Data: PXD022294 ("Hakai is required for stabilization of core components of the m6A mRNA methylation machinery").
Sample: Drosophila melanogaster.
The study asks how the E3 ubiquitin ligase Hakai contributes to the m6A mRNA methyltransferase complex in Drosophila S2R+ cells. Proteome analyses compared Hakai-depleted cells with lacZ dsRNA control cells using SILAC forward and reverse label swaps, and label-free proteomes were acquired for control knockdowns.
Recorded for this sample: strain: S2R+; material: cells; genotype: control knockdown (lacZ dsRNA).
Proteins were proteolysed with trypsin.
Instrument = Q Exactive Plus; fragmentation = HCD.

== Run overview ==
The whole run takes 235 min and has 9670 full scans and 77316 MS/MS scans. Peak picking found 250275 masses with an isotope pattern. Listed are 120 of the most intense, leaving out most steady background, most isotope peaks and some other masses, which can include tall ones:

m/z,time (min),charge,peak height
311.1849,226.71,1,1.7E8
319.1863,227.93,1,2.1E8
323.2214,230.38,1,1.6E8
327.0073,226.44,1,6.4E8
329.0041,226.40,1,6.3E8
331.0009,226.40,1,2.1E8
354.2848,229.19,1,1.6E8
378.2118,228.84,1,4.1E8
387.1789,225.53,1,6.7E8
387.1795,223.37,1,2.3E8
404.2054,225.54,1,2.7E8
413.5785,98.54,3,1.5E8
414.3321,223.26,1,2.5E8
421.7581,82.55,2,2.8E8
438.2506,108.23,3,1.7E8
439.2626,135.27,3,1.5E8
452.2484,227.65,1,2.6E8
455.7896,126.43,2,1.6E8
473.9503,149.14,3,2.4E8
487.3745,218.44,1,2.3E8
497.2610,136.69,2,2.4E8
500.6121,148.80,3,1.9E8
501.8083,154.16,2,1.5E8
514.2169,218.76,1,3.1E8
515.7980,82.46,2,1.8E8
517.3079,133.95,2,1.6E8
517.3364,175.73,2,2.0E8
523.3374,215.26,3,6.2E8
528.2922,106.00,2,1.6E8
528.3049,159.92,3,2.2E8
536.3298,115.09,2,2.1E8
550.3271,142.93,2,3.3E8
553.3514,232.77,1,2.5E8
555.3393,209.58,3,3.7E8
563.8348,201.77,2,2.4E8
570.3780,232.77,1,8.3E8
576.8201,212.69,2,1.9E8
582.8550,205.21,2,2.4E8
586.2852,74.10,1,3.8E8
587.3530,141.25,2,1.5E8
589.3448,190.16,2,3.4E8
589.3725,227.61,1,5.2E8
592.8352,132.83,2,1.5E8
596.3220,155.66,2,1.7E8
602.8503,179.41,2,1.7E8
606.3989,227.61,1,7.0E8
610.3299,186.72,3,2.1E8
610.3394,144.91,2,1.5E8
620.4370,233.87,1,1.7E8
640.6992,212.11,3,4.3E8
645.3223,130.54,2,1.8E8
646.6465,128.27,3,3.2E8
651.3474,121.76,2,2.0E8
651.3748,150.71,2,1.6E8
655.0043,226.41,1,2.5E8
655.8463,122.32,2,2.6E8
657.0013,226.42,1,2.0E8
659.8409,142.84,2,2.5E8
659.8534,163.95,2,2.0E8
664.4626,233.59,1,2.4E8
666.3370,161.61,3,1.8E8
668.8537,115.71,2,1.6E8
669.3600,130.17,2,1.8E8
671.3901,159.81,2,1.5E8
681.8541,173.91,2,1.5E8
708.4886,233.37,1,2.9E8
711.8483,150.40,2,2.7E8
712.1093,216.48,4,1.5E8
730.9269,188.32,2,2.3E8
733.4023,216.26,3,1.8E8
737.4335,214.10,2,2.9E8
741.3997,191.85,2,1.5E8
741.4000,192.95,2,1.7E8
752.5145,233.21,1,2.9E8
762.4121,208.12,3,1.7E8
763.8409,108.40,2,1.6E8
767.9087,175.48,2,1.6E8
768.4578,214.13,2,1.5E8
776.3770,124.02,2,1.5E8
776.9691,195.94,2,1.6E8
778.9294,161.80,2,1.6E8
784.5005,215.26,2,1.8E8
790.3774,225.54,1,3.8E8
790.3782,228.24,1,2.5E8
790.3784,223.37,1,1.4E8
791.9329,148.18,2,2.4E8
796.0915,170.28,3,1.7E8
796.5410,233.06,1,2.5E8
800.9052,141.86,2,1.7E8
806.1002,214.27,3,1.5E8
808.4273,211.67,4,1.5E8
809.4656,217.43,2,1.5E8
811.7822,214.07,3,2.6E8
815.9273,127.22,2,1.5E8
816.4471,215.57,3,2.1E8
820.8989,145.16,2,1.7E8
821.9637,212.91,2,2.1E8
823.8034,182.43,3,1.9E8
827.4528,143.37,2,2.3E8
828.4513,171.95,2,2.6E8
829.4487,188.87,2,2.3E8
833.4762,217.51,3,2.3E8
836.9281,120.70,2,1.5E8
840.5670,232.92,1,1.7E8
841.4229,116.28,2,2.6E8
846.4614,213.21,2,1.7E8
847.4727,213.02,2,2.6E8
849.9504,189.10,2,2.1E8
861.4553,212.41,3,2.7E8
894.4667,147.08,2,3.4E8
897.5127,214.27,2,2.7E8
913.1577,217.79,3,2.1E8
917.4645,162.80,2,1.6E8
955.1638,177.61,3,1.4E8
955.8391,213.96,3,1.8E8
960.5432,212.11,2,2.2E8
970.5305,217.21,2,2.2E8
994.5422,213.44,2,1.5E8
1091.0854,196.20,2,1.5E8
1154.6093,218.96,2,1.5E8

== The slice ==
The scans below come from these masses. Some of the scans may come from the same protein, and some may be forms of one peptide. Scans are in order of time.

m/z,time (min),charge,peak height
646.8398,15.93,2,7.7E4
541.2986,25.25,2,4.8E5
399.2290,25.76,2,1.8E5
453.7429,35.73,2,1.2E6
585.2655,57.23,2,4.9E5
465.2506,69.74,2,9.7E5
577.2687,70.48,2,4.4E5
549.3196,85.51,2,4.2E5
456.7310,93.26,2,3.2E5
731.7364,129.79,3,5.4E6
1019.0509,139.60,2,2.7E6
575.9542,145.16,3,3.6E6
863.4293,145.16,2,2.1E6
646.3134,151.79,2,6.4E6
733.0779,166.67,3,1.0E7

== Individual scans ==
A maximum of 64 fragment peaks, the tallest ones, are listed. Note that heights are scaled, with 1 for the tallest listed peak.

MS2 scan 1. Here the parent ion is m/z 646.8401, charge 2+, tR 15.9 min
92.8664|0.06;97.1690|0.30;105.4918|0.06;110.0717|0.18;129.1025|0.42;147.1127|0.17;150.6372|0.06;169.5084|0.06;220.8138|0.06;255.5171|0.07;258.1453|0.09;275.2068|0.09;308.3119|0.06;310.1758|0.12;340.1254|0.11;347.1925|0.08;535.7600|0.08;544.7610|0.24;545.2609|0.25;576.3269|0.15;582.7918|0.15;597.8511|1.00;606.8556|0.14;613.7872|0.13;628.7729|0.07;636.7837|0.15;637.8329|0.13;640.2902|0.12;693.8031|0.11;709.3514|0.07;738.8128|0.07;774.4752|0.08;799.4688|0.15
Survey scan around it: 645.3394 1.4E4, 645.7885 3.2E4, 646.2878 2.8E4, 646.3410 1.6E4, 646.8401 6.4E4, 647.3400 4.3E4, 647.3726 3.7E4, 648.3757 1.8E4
Peptide candidates: none found

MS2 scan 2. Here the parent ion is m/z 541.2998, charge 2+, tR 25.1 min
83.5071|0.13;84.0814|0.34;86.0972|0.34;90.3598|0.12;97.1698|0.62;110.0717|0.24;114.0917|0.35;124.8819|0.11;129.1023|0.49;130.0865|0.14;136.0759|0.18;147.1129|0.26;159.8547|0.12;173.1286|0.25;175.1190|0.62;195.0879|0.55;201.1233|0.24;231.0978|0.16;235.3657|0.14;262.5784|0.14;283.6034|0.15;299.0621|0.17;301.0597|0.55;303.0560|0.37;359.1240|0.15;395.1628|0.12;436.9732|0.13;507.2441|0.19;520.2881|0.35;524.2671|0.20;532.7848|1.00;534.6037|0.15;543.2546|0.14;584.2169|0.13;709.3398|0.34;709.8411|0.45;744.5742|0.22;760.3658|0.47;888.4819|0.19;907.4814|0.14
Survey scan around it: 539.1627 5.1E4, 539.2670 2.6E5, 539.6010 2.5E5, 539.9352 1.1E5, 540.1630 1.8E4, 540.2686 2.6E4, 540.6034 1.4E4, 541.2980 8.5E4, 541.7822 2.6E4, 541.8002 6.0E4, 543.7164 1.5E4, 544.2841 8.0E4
Peptide candidates: unassigned

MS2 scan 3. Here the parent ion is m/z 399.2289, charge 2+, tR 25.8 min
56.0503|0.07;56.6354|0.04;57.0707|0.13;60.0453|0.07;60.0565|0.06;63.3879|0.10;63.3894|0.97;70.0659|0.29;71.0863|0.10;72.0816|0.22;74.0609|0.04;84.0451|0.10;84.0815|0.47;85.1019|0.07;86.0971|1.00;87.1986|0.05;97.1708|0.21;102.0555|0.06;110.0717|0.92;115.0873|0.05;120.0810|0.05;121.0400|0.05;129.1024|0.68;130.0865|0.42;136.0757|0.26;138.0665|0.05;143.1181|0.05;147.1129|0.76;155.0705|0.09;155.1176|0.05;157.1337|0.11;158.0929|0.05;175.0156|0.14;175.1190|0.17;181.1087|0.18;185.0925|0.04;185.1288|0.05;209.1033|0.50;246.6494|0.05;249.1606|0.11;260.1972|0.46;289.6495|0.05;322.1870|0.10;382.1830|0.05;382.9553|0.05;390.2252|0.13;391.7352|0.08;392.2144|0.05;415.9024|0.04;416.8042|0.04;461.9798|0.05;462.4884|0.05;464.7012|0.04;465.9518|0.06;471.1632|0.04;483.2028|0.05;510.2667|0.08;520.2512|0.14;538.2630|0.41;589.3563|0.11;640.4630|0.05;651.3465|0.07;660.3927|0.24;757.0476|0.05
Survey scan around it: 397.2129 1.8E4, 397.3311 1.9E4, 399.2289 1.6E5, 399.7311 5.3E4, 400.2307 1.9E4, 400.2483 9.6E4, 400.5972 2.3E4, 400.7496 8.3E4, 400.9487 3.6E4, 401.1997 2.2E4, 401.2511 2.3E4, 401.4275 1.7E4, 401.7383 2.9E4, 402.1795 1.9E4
Peptide candidates:
1. HAISEIK (near certain, 99%)
Source protein: Lethal (2) k05819, isoform A (l(2)k05819, Q9VQZ1)
Fragment matches:
- immonium S, 60.0453
- immonium E-18, 84.0451
- immonium K-17, 84.0815
- immonium L/I, 86.0971
- immonium E, 102.0555
- immonium H, 110.0717
- y(1)-18, 129.1024
- y(1)-17, 130.0865
- y(1), 147.1129
- internal AI-28, 157.1337
- a(2), 181.1087
- internal AI, 185.1288
- b(2), 209.1033
- y(2), 260.1972
- b(3), 322.1870
- precursor-18^2, 390.2252
- a(5), 510.2667
- b(5)-18, 520.2512
- b(5), 538.2630
- y(5), 589.3563
- b(6), 651.3465
- y(6), 660.3927

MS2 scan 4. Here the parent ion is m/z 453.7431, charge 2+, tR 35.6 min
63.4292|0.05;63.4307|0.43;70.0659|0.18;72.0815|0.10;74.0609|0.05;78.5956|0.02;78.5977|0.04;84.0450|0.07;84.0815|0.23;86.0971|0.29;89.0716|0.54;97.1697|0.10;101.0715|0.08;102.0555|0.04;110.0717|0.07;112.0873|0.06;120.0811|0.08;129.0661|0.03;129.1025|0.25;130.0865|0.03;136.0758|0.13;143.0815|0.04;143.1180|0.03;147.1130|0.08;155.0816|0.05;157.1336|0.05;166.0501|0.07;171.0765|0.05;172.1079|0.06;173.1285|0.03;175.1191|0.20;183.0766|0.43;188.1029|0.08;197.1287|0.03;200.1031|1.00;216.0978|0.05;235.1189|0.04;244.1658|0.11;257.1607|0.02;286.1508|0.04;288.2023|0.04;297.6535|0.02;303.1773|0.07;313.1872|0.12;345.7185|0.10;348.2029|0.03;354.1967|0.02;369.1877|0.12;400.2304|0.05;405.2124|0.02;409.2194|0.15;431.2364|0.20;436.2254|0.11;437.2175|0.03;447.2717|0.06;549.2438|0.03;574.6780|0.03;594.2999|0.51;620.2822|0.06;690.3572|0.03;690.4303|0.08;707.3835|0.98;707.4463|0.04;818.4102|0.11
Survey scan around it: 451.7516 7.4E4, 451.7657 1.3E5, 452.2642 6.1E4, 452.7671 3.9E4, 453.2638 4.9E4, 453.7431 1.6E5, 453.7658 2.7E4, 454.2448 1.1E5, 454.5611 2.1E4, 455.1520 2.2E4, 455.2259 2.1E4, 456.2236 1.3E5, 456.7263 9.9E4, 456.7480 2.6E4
Peptide candidates:
1. AQLYQQR (near certain, 98%)
Source protein: Golgi complex-localized glycoprotein 1, isoform B (Glg1, M9PIG4)
Fragment matches:
- immonium Q-17, 84.0450
- immonium L/I, 86.0971
- immonium Q, 101.0715
- immonium R-17, 112.0873
- immonium Y, 136.0758
- a(2), 172.1079
- y(1), 175.1191
- b(2)-17, 183.0766
- b(2), 200.1031
- y(2)-17, 286.1508
- y(4)^2, 297.6535
- y(2), 303.1773
- b(3), 313.1872
- y(5)^2, 354.1967
- internal QLY, 405.2124
- y(3), 431.2364
- y(4), 594.2999
- y(5)-17, 690.3572
- y(5), 707.3835
- y(6)-17, 818.4102

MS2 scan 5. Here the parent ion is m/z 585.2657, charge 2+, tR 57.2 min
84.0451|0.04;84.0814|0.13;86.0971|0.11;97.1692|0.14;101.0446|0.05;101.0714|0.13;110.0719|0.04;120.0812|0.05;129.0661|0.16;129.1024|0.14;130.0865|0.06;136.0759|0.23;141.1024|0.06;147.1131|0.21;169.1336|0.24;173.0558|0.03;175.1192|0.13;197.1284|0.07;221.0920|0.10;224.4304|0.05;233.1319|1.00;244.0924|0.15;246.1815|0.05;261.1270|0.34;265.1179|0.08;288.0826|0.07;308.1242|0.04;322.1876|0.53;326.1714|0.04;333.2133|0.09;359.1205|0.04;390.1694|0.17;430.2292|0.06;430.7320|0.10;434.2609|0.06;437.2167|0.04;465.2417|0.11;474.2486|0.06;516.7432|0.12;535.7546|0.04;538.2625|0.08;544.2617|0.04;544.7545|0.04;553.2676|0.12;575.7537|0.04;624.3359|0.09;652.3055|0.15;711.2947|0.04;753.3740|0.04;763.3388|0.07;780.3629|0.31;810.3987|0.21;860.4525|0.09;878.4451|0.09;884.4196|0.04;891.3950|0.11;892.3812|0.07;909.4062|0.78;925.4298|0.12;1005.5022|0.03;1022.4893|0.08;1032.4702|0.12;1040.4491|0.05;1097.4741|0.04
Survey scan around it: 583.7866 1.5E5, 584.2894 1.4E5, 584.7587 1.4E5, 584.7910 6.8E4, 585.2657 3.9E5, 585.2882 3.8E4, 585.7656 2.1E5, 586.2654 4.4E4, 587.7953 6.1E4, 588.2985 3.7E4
Peptide candidates:
1. M[Oxidation]IEQNTDFR (near certain, 99%)
Source protein: Golgi complex-localized glycoprotein 1, isoform B (Glg1, M9PIG4)
Fragment matches:
- immonium E-18, 84.0451
- immonium L/I, 86.0971
- immonium Q, 101.0714
- immonium F, 120.0812
- y(1), 175.1192
- b(2)-64, 197.1284
- a(2), 233.1319
- b(2), 261.1270
- y(2), 322.1876
- b(3)-64, 326.1714
- b(3), 390.1694
- y(3), 437.2167
- y(4), 538.2625
- precursor-64^2, 553.2676
- y(5), 652.3055
- y(6)-17, 763.3388
- y(6), 780.3629
- y(7)-18, 891.3950
- y(7)-17, 892.3812
- y(7), 909.4062
- y(8), 1022.4893

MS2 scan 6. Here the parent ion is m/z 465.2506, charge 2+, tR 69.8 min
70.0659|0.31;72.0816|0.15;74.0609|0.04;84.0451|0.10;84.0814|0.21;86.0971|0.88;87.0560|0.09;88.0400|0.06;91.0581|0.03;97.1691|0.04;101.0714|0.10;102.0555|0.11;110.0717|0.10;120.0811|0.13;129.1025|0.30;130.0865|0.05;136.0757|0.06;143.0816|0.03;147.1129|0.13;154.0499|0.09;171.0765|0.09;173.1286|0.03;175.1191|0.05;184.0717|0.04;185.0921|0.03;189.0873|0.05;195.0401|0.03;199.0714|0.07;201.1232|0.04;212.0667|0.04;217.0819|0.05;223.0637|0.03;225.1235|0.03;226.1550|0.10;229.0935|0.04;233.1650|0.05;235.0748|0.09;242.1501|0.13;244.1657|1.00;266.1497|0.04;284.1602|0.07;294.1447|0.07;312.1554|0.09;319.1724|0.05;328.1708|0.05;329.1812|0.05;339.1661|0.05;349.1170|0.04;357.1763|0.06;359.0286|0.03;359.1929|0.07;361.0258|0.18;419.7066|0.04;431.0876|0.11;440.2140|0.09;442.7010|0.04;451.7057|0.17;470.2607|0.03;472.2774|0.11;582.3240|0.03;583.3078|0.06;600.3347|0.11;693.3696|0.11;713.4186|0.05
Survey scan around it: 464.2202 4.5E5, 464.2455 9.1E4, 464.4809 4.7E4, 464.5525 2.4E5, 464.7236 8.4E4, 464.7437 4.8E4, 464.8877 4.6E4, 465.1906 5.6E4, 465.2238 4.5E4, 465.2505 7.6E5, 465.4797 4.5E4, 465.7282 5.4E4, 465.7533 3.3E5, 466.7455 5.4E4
Peptide candidates:
1. ESIQLDPK (near certain, 99%)
Source protein: Golgi complex-localized glycoprotein 1, isoform B (Glg1, M9PIG4)
Fragment matches:
- immonium P, 70.0659
- immonium E-18, 84.0451
- immonium K-17, 84.0814
- immonium L/I, 86.0971
- immonium D, 88.0400
- immonium Q, 101.0714
- a(1), 102.0555
- y(1)-18, 129.1025
- y(1)-17, 130.0865
- y(1), 147.1129
- internal SI-28, 173.1286
- a(2), 189.0873
- b(2)-18, 199.0714
- internal SI, 201.1232
- b(2), 217.0819
- y(2)-18, 226.1550
- internal IQ, 242.1501
- y(2), 244.1657
- b(3)-18, 312.1554
- internal SIQ, 329.1812
- internal QLD, 357.1763
- y(3), 359.1929
- b(4)-18, 440.2140
- internal IQLD, 470.2607
- y(4), 472.2774
- y(5)-18, 582.3240
- y(5)-17, 583.3078
- y(5), 600.3347
- y(6), 713.4186

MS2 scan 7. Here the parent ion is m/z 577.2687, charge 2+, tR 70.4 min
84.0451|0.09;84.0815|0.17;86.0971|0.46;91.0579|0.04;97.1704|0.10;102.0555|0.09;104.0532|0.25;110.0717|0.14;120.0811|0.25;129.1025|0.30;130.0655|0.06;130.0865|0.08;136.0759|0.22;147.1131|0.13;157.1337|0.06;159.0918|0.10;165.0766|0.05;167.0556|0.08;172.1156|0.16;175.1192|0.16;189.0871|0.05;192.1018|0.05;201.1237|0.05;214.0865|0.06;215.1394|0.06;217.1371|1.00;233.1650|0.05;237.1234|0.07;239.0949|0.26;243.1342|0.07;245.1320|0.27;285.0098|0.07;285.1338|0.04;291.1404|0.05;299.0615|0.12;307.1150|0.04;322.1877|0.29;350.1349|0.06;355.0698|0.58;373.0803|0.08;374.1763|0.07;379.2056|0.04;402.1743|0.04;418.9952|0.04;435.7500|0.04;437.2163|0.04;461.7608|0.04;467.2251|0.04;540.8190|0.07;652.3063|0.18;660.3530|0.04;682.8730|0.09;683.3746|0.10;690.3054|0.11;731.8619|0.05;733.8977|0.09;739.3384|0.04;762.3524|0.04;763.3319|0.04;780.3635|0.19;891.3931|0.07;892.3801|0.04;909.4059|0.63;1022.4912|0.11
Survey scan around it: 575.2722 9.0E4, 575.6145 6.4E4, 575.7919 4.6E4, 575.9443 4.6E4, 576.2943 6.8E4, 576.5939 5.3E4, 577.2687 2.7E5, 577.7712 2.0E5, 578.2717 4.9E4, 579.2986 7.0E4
Against scan 5, this peptide measures about 15.99 Da lighter. Recurring here: that scan's y(1), y(2), y(3), y(5), y(6), y(7) and y(8). Moved by the same mass: scan 5's b(2) to 245.1320, b(3) to 374.1763.
Peptide candidates:
1. MIEQNTDFR (near certain, 99%)
Source protein: Golgi complex-localized glycoprotein 1, isoform B (Glg1, M9PIG4)
Fragment matches:
- immonium E-18, 84.0451
- immonium L/I, 86.0971
- immonium E, 102.0555
- immonium M, 104.0532
- immonium F, 120.0811
- y(1), 175.1192
- internal IE-28, 215.1394
- a(2), 217.1371
- internal IE, 243.1342
- b(2), 245.1320
- y(2), 322.1877
- b(3), 374.1763
- y(3), 437.2163
- y(5), 652.3063
- y(6)-18, 762.3524
- y(6)-17, 763.3319
- y(6), 780.3635
- y(7)-18, 891.3931
- y(7)-17, 892.3801
- y(7), 909.4059
- y(8), 1022.4912

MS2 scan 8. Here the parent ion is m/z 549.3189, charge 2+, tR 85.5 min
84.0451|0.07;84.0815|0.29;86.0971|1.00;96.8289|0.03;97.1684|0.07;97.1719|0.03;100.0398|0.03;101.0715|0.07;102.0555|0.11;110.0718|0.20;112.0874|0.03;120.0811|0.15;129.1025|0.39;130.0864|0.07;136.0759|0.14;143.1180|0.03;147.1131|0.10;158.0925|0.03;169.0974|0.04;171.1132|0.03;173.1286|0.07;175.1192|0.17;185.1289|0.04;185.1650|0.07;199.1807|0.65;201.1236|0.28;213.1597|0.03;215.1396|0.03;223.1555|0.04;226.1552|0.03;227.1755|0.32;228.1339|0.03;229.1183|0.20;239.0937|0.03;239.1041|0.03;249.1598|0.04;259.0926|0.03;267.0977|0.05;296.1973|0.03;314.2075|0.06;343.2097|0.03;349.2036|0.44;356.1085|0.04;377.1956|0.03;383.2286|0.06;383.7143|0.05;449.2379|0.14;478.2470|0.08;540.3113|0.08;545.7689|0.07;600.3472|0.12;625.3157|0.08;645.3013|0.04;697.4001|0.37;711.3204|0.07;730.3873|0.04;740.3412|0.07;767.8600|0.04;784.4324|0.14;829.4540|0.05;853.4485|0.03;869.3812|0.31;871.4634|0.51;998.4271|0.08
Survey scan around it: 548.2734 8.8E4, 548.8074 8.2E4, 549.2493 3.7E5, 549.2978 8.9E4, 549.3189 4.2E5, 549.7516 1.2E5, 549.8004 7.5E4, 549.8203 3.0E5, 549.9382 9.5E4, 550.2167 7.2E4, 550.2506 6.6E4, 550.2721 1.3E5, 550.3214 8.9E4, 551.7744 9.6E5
Peptide candidates:
1. LLSSPPSVAAR (near certain, 99%)
Source protein: Mitochondrial-processing peptidase subunit alpha (Mppa, Q7K3W2)
Fragment matches:
- immonium L/I, 86.0971
- immonium R-17, 112.0874
- internal VA-28, 143.1180
- y(1)-17, 158.0925
- internal VA, 171.1132
- internal LS-28, 173.1286
- y(1), 175.1192
- a(2), 199.1807
- internal LS, 201.1236
- b(2), 227.1755
- b(3)-18, 296.1973
- b(3), 314.2075
- y(7)^2, 349.2036
- b(4)-18, 383.2286
- y(8)-18^2, 383.7143
- precursor-18^2, 540.3113
- y(6), 600.3472
- y(7), 697.4001
- y(8), 784.4324
- y(9)-18, 853.4485
- y(9), 871.4634

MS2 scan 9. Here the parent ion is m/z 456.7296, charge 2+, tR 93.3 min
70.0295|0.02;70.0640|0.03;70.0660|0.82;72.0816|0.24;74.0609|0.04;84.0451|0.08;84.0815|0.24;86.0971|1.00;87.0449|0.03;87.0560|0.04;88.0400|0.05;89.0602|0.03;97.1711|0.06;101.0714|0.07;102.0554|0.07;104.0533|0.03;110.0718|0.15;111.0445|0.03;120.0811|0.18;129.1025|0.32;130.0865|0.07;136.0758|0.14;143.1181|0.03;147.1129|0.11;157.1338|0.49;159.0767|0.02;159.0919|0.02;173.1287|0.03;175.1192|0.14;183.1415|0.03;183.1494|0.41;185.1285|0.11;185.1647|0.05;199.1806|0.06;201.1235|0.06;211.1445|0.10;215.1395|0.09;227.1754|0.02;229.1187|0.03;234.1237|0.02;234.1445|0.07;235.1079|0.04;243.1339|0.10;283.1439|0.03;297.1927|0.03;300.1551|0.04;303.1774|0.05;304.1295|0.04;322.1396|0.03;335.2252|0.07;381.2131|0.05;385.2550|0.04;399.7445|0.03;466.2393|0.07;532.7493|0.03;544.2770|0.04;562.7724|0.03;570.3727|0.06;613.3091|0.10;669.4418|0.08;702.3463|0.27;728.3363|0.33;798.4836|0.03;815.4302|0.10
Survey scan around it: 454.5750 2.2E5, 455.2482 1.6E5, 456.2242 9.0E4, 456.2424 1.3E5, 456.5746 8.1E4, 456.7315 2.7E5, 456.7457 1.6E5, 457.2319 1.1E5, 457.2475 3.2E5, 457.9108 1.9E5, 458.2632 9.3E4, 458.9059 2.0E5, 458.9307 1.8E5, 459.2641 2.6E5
Peptide candidates:
1. ALDFYQR (likely, 65%)
Source protein: Lethal (2) k05819, isoform A (l(2)k05819, Q9VQZ1), if the peptide is right
Fragment matches:
- immonium Q-17, 84.0451
- immonium L/I, 86.0971
- immonium D, 88.0400
- immonium Q, 101.0714
- immonium F, 120.0811
- immonium Y, 136.0758
- a(2), 157.1338
- y(1), 175.1192
- b(2), 185.1285
- b(3), 300.1551
- y(2), 303.1774
- y(3), 466.2393
- y(4), 613.3091
- y(5), 728.3363

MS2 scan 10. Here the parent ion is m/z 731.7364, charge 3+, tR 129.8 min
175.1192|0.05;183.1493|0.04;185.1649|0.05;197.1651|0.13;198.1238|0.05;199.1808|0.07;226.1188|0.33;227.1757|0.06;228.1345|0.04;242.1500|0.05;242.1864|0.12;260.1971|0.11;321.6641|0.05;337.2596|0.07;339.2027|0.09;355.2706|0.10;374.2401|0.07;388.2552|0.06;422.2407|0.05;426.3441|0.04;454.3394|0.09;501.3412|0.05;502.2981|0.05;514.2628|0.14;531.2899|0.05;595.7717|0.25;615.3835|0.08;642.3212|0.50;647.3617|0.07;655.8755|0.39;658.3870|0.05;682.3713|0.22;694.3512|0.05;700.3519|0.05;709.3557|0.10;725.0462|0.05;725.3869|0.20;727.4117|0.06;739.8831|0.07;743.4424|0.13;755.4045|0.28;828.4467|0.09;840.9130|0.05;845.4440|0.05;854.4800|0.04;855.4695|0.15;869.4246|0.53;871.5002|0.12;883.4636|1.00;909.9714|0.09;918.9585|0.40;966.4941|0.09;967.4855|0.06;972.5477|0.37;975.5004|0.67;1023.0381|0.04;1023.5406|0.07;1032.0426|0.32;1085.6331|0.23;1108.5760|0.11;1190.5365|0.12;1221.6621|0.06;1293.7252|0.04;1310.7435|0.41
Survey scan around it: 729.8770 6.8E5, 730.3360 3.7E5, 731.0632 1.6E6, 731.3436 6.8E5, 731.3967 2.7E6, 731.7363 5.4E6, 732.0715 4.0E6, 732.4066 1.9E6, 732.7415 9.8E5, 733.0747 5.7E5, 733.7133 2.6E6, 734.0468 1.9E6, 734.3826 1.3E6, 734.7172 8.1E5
Peptide candidates:
1. RIEDQLQPQITQQNLQLK (near certain, 99%)
Source protein: Dolichyl-P-Man:Man5GlcNAc2-PP-dolichol alpha-1,3-mannosyltransferase Alg3 (Alg3, Q27333)
Fragment matches:
- internal QP-28, 198.1238
- internal QP, 226.1188
- internal NL, 228.1345
- internal QL, 242.1500
- y(2)-18, 242.1864
- y(2), 260.1971
- b(5)^2, 321.6641
- internal LQP, 339.2027
- y(3), 388.2552
- y(4), 501.3412
- b(4), 514.2628
- y(5), 615.3835
- b(5), 642.3212
- y(11)-17^2, 647.3617
- y(11)^2, 655.8755
- a(6), 727.4117
- y(6), 743.4424
- b(6), 755.4045
- y(7)-17, 854.4800
- a(7), 855.4695
- y(7), 871.5002
- b(7), 883.4636
- y(8), 972.5477
- y(9), 1085.6331
- b(9), 1108.5760
- b(10), 1221.6621
- y(11)-17, 1293.7252
- y(11), 1310.7435

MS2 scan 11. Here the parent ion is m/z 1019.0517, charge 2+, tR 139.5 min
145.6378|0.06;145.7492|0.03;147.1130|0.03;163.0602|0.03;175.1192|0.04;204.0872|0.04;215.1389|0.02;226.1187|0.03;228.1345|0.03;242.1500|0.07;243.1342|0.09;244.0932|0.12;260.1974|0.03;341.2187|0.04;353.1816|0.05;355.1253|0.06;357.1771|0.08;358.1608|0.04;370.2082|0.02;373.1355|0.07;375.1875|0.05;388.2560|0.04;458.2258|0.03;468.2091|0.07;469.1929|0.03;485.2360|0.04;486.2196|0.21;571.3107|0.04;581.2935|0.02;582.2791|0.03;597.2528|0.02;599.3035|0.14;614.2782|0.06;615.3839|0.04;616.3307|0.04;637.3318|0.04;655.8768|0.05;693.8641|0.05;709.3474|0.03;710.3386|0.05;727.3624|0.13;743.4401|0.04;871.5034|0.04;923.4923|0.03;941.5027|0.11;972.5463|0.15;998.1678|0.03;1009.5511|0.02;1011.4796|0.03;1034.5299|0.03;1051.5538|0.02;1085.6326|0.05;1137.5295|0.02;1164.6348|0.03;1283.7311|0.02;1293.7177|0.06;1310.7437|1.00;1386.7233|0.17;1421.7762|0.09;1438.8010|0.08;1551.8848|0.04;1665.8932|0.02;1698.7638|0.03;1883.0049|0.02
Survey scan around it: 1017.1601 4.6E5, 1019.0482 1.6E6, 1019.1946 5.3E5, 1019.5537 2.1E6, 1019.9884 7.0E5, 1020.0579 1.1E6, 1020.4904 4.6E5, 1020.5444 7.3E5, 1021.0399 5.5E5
Compared with scan 10, this peptide measures about 156.10 Da lighter. Recurring here: scan 10's y(3), y(5), y(6), y(7), y(8), y(9), y(11) and y(11)^2. Shifted by that mass: scan 10's b(4) to 358.1608 (b(3) here), b(5) to 486.2196 (b(4) here), b(6) to 599.3035 (b(5) here), b(7) to 727.3624 (b(6) here).
Peptide candidates:
1. IEDQLQPQITQQNLQLK (near certain, 99%)
Source protein: Dolichyl-P-Man:Man5GlcNAc2-PP-dolichol alpha-1,3-mannosyltransferase Alg3 (Alg3, Q27333)
Fragment matches:
- y(1), 147.1130
- a(2), 215.1389
- internal QP, 226.1187
- internal NL, 228.1345
- internal QL, 242.1500
- b(2), 243.1342
- internal DQ, 244.0932
- y(2), 260.1974
- internal EDQ-18, 355.1253
- internal DQL, 357.1771
- b(3), 358.1608
- internal QLQ, 370.2082
- internal EDQ, 373.1355
- y(3), 388.2560
- a(4), 458.2258
- b(4)-18, 468.2091
- b(4)-17, 469.1929
- internal DQLQ, 485.2360
- b(4), 486.2196
- a(5), 571.3107
- b(5)-18, 581.2935
- b(5)-17, 582.2791
- b(5), 599.3035
- y(5), 615.3839
- y(11)^2, 655.8768
- b(6)-18, 709.3474
- b(6)-17, 710.3386
- b(6), 727.3624
- y(6), 743.4401
- y(7), 871.5034
- y(8), 972.5463
- y(9), 1085.6326
- y(11)-17, 1293.7177
- y(11), 1310.7437
- y(12)-17, 1421.7762
- y(12), 1438.8010
- y(13), 1551.8848

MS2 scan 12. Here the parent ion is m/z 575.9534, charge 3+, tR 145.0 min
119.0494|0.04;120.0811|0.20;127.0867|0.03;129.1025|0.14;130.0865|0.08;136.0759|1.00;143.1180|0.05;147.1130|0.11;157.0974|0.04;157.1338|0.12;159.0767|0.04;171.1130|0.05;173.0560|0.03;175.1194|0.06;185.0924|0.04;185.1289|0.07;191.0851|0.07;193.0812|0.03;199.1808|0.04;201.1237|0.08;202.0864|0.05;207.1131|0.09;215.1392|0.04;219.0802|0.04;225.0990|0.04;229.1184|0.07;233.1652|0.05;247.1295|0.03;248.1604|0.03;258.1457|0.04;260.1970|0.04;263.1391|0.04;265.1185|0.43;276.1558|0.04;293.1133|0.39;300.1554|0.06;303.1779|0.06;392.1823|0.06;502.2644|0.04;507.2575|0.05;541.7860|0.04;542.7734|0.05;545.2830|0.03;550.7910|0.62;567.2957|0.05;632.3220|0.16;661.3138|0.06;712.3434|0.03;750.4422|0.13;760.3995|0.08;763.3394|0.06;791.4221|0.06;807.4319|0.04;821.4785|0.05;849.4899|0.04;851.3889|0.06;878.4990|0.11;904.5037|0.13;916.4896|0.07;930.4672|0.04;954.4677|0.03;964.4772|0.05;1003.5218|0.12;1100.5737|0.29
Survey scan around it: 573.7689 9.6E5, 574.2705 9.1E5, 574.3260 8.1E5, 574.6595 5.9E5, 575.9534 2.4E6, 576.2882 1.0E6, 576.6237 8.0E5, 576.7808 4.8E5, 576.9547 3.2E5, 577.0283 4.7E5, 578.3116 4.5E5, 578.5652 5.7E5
Peptide candidates:
1. YEVAYPSGVSHFLEK (near certain, 99%)
Source protein: Mitochondrial-processing peptidase subunit alpha (Mppa, Q7K3W2)
Fragment matches:
- immonium F, 120.0811
- y(1)-18, 129.1025
- y(1)-17, 130.0865
- immonium Y, 136.0759
- internal VA-28, 143.1180
- y(1), 147.1130
- internal GV, 157.0974
- internal VA, 171.1130
- internal PS, 185.0924
- internal EV-28, 201.1237
- internal SH, 225.0990
- internal EV, 229.1184
- y(2)-18, 258.1457
- a(2), 265.1185
- y(2), 276.1558
- b(2), 293.1133
- internal EVA, 300.1554
- b(3), 392.1823
- y(9)^2, 502.2644
- y(10)-18^2, 541.7860
- y(10)^2, 550.7910
- y(11)^2, 632.3220
- y(6), 760.3995
- y(8), 916.4896
- y(9), 1003.5218
- y(10), 1100.5737

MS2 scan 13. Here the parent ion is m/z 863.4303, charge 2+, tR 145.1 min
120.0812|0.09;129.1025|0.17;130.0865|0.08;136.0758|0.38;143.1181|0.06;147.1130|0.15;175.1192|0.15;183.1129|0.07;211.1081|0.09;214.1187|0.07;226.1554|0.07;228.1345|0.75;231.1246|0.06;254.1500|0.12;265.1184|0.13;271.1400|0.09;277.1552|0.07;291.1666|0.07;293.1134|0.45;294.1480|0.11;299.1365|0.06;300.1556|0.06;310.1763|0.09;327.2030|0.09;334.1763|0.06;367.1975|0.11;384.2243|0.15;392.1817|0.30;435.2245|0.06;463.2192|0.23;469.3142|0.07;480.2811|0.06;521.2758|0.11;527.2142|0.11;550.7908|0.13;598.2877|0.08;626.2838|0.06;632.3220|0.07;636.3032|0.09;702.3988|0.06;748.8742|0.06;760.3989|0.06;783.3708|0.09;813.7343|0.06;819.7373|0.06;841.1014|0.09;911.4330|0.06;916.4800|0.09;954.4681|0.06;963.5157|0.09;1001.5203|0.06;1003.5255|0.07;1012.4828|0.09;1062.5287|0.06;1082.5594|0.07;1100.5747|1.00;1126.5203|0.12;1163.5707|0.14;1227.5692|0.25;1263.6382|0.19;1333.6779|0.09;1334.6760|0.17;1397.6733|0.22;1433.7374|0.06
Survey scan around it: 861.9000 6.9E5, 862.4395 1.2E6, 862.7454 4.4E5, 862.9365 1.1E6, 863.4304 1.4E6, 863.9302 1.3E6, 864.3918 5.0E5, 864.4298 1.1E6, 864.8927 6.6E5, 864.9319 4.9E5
The same neutral mass as scan 12, at another charge and at about the same time. The peaks in common include scan 12's b(2), b(3), y(1), y(6), y(9), y(10), y(10)^2 and y(11)^2.
Peptide candidates:
1. YEVAYPSGVSHFLEK (near certain, 99%)
Source protein: Mitochondrial-processing peptidase subunit alpha (Mppa, Q7K3W2)
Fragment matches:
- immonium F, 120.0812
- y(1)-18, 129.1025
- y(1)-17, 130.0865
- immonium Y, 136.0758
- y(1), 147.1130
- a(2), 265.1184
- b(2), 293.1134
- internal EVA, 300.1556
- internal VAY, 334.1763
- b(3), 392.1817
- a(4), 435.2245
- b(4), 463.2192
- y(10)^2, 550.7908
- a(5), 598.2877
- b(5), 626.2838
- y(11)^2, 632.3220
- y(6), 760.3989
- y(9), 1003.5255
- y(10)-18, 1082.5594
- y(10), 1100.5747
- y(11), 1263.6382
- y(12), 1334.6760
- y(13), 1433.7374

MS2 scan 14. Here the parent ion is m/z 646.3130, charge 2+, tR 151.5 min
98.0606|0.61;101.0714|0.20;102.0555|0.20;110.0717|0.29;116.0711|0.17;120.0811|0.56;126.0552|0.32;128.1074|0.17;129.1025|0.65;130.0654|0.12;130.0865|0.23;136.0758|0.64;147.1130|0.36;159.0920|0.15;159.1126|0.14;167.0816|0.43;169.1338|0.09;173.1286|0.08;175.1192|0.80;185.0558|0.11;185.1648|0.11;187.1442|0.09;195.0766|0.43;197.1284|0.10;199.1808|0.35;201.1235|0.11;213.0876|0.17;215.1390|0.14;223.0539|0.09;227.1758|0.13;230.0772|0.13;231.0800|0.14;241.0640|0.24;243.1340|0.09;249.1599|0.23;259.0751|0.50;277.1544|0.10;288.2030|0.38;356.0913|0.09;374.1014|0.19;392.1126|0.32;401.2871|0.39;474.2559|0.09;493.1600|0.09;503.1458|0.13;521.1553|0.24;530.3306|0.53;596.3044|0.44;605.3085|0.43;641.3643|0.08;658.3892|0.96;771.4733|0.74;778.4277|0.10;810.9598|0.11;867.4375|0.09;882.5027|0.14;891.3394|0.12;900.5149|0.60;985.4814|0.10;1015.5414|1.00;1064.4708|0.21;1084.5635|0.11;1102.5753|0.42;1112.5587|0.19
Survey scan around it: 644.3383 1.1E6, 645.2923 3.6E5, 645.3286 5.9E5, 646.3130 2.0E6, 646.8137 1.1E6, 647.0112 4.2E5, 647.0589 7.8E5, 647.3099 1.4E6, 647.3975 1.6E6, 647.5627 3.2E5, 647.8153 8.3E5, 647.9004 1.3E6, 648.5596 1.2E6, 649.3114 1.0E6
Peptide candidates: no peptide assigned

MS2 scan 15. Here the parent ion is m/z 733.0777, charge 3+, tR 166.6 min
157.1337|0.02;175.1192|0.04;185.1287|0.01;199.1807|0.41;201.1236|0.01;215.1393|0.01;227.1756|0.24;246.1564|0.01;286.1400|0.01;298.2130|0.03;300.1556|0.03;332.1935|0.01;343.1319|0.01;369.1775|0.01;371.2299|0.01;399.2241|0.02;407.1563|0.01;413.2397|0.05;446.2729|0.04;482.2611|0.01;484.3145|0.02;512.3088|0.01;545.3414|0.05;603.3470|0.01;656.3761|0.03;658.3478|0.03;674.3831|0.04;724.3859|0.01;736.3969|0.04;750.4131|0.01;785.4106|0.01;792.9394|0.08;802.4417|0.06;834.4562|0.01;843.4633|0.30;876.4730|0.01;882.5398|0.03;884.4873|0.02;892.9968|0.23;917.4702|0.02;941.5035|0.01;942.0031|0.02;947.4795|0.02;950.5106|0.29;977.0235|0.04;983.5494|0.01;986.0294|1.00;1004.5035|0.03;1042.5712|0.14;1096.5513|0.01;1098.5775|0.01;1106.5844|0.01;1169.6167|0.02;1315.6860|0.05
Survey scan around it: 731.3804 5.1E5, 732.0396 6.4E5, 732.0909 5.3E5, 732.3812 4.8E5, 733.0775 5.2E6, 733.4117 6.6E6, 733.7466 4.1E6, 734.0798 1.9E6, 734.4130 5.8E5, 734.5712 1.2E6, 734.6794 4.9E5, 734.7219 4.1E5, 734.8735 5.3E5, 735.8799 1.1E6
Peptide candidates:
1. LLADVTLRPTLSDQEVSLAR (near certain, 99%)
Source protein: Mitochondrial-processing peptidase subunit alpha (Mppa, Q7K3W2)
Fragment matches:
- internal LA-28, 157.1337
- y(1), 175.1192
- internal LA, 185.1287
- a(2), 199.1807
- internal VT, 201.1236
- internal TL, 215.1393
- b(2), 227.1756
- y(2), 246.1564
- internal ADV, 286.1400
- b(3), 298.2130
- internal LAD, 300.1556
- internal VSLA, 371.2299
- internal LADV, 399.2241
- b(4), 413.2397
- y(4), 446.2729
- a(5), 484.3145
- b(5), 512.3088
- y(5), 545.3414
- y(6)-18, 656.3761
- y(12)^2, 658.3478
- y(6), 674.3831
- y(13)^2, 736.3969
- y(7)-17, 785.4106
- y(14)^2, 792.9394
- y(7), 802.4417
- y(15)-18^2, 834.4562
- y(15)^2, 843.4633
- b(16)^2, 876.4730
- b(8), 882.5398
- y(16)-17^2, 884.4873
- y(16)^2, 892.9968
- y(8), 917.4702
- y(17)-18^2, 941.5035
- y(17)-17^2, 942.0031
- y(17)^2, 950.5106
- y(18)-18^2, 977.0235
- y(18)^2, 986.0294
- y(9), 1004.5035
- y(19)^2, 1042.5712
- y(12), 1315.6860

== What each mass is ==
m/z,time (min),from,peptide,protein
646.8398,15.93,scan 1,unknown,-
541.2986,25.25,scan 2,unknown,-
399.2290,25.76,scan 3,HAISEIK,"Lethal (2) k05819, isoform A (Q9VQZ1)"
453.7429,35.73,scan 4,AQLYQQR,Glg1
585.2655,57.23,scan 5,M[Oxidation]IEQNTDFR,Glg1
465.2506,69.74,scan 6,ESIQLDPK,Glg1
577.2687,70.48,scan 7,MIEQNTDFR,Glg1
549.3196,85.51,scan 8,LLSSPPSVAAR,Mppa
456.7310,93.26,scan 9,ALDFYQR (uncertain),"Lethal (2) k05819, isoform A (Q9VQZ1), if the peptide is right"
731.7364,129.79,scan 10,RIEDQLQPQITQQNLQLK,Alg3
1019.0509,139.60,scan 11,IEDQLQPQITQQNLQLK,Alg3
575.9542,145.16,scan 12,YEVAYPSGVSHFLEK,Mppa
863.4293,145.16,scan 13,YEVAYPSGVSHFLEK,Mppa
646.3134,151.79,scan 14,unknown,-
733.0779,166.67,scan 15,LLADVTLRPTLSDQEVSLAR,Mppa

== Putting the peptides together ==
- Scans 4, 5, 6 and 7: 3 peptides of Golgi complex-localized glycoprotein 1, isoform B (Glg1, M9PIG4). These scans cover residues 730-744 and 851-859 of its 1107 residues.
- Scans 8, 12, 13 and 15: 3 peptides of Mitochondrial-processing peptidase subunit alpha (Mppa, Q7K3W2). These scans cover residues 127-141, 193-212 and 514-524 of its 556 residues.
- Scans 10 and 11: 2 peptides of Dolichyl-P-Man:Man5GlcNAc2-PP-dolichol alpha-1,3-mannosyltransferase Alg3 (Alg3, Q27333). These scans cover residues 323-340 of its 510 residues.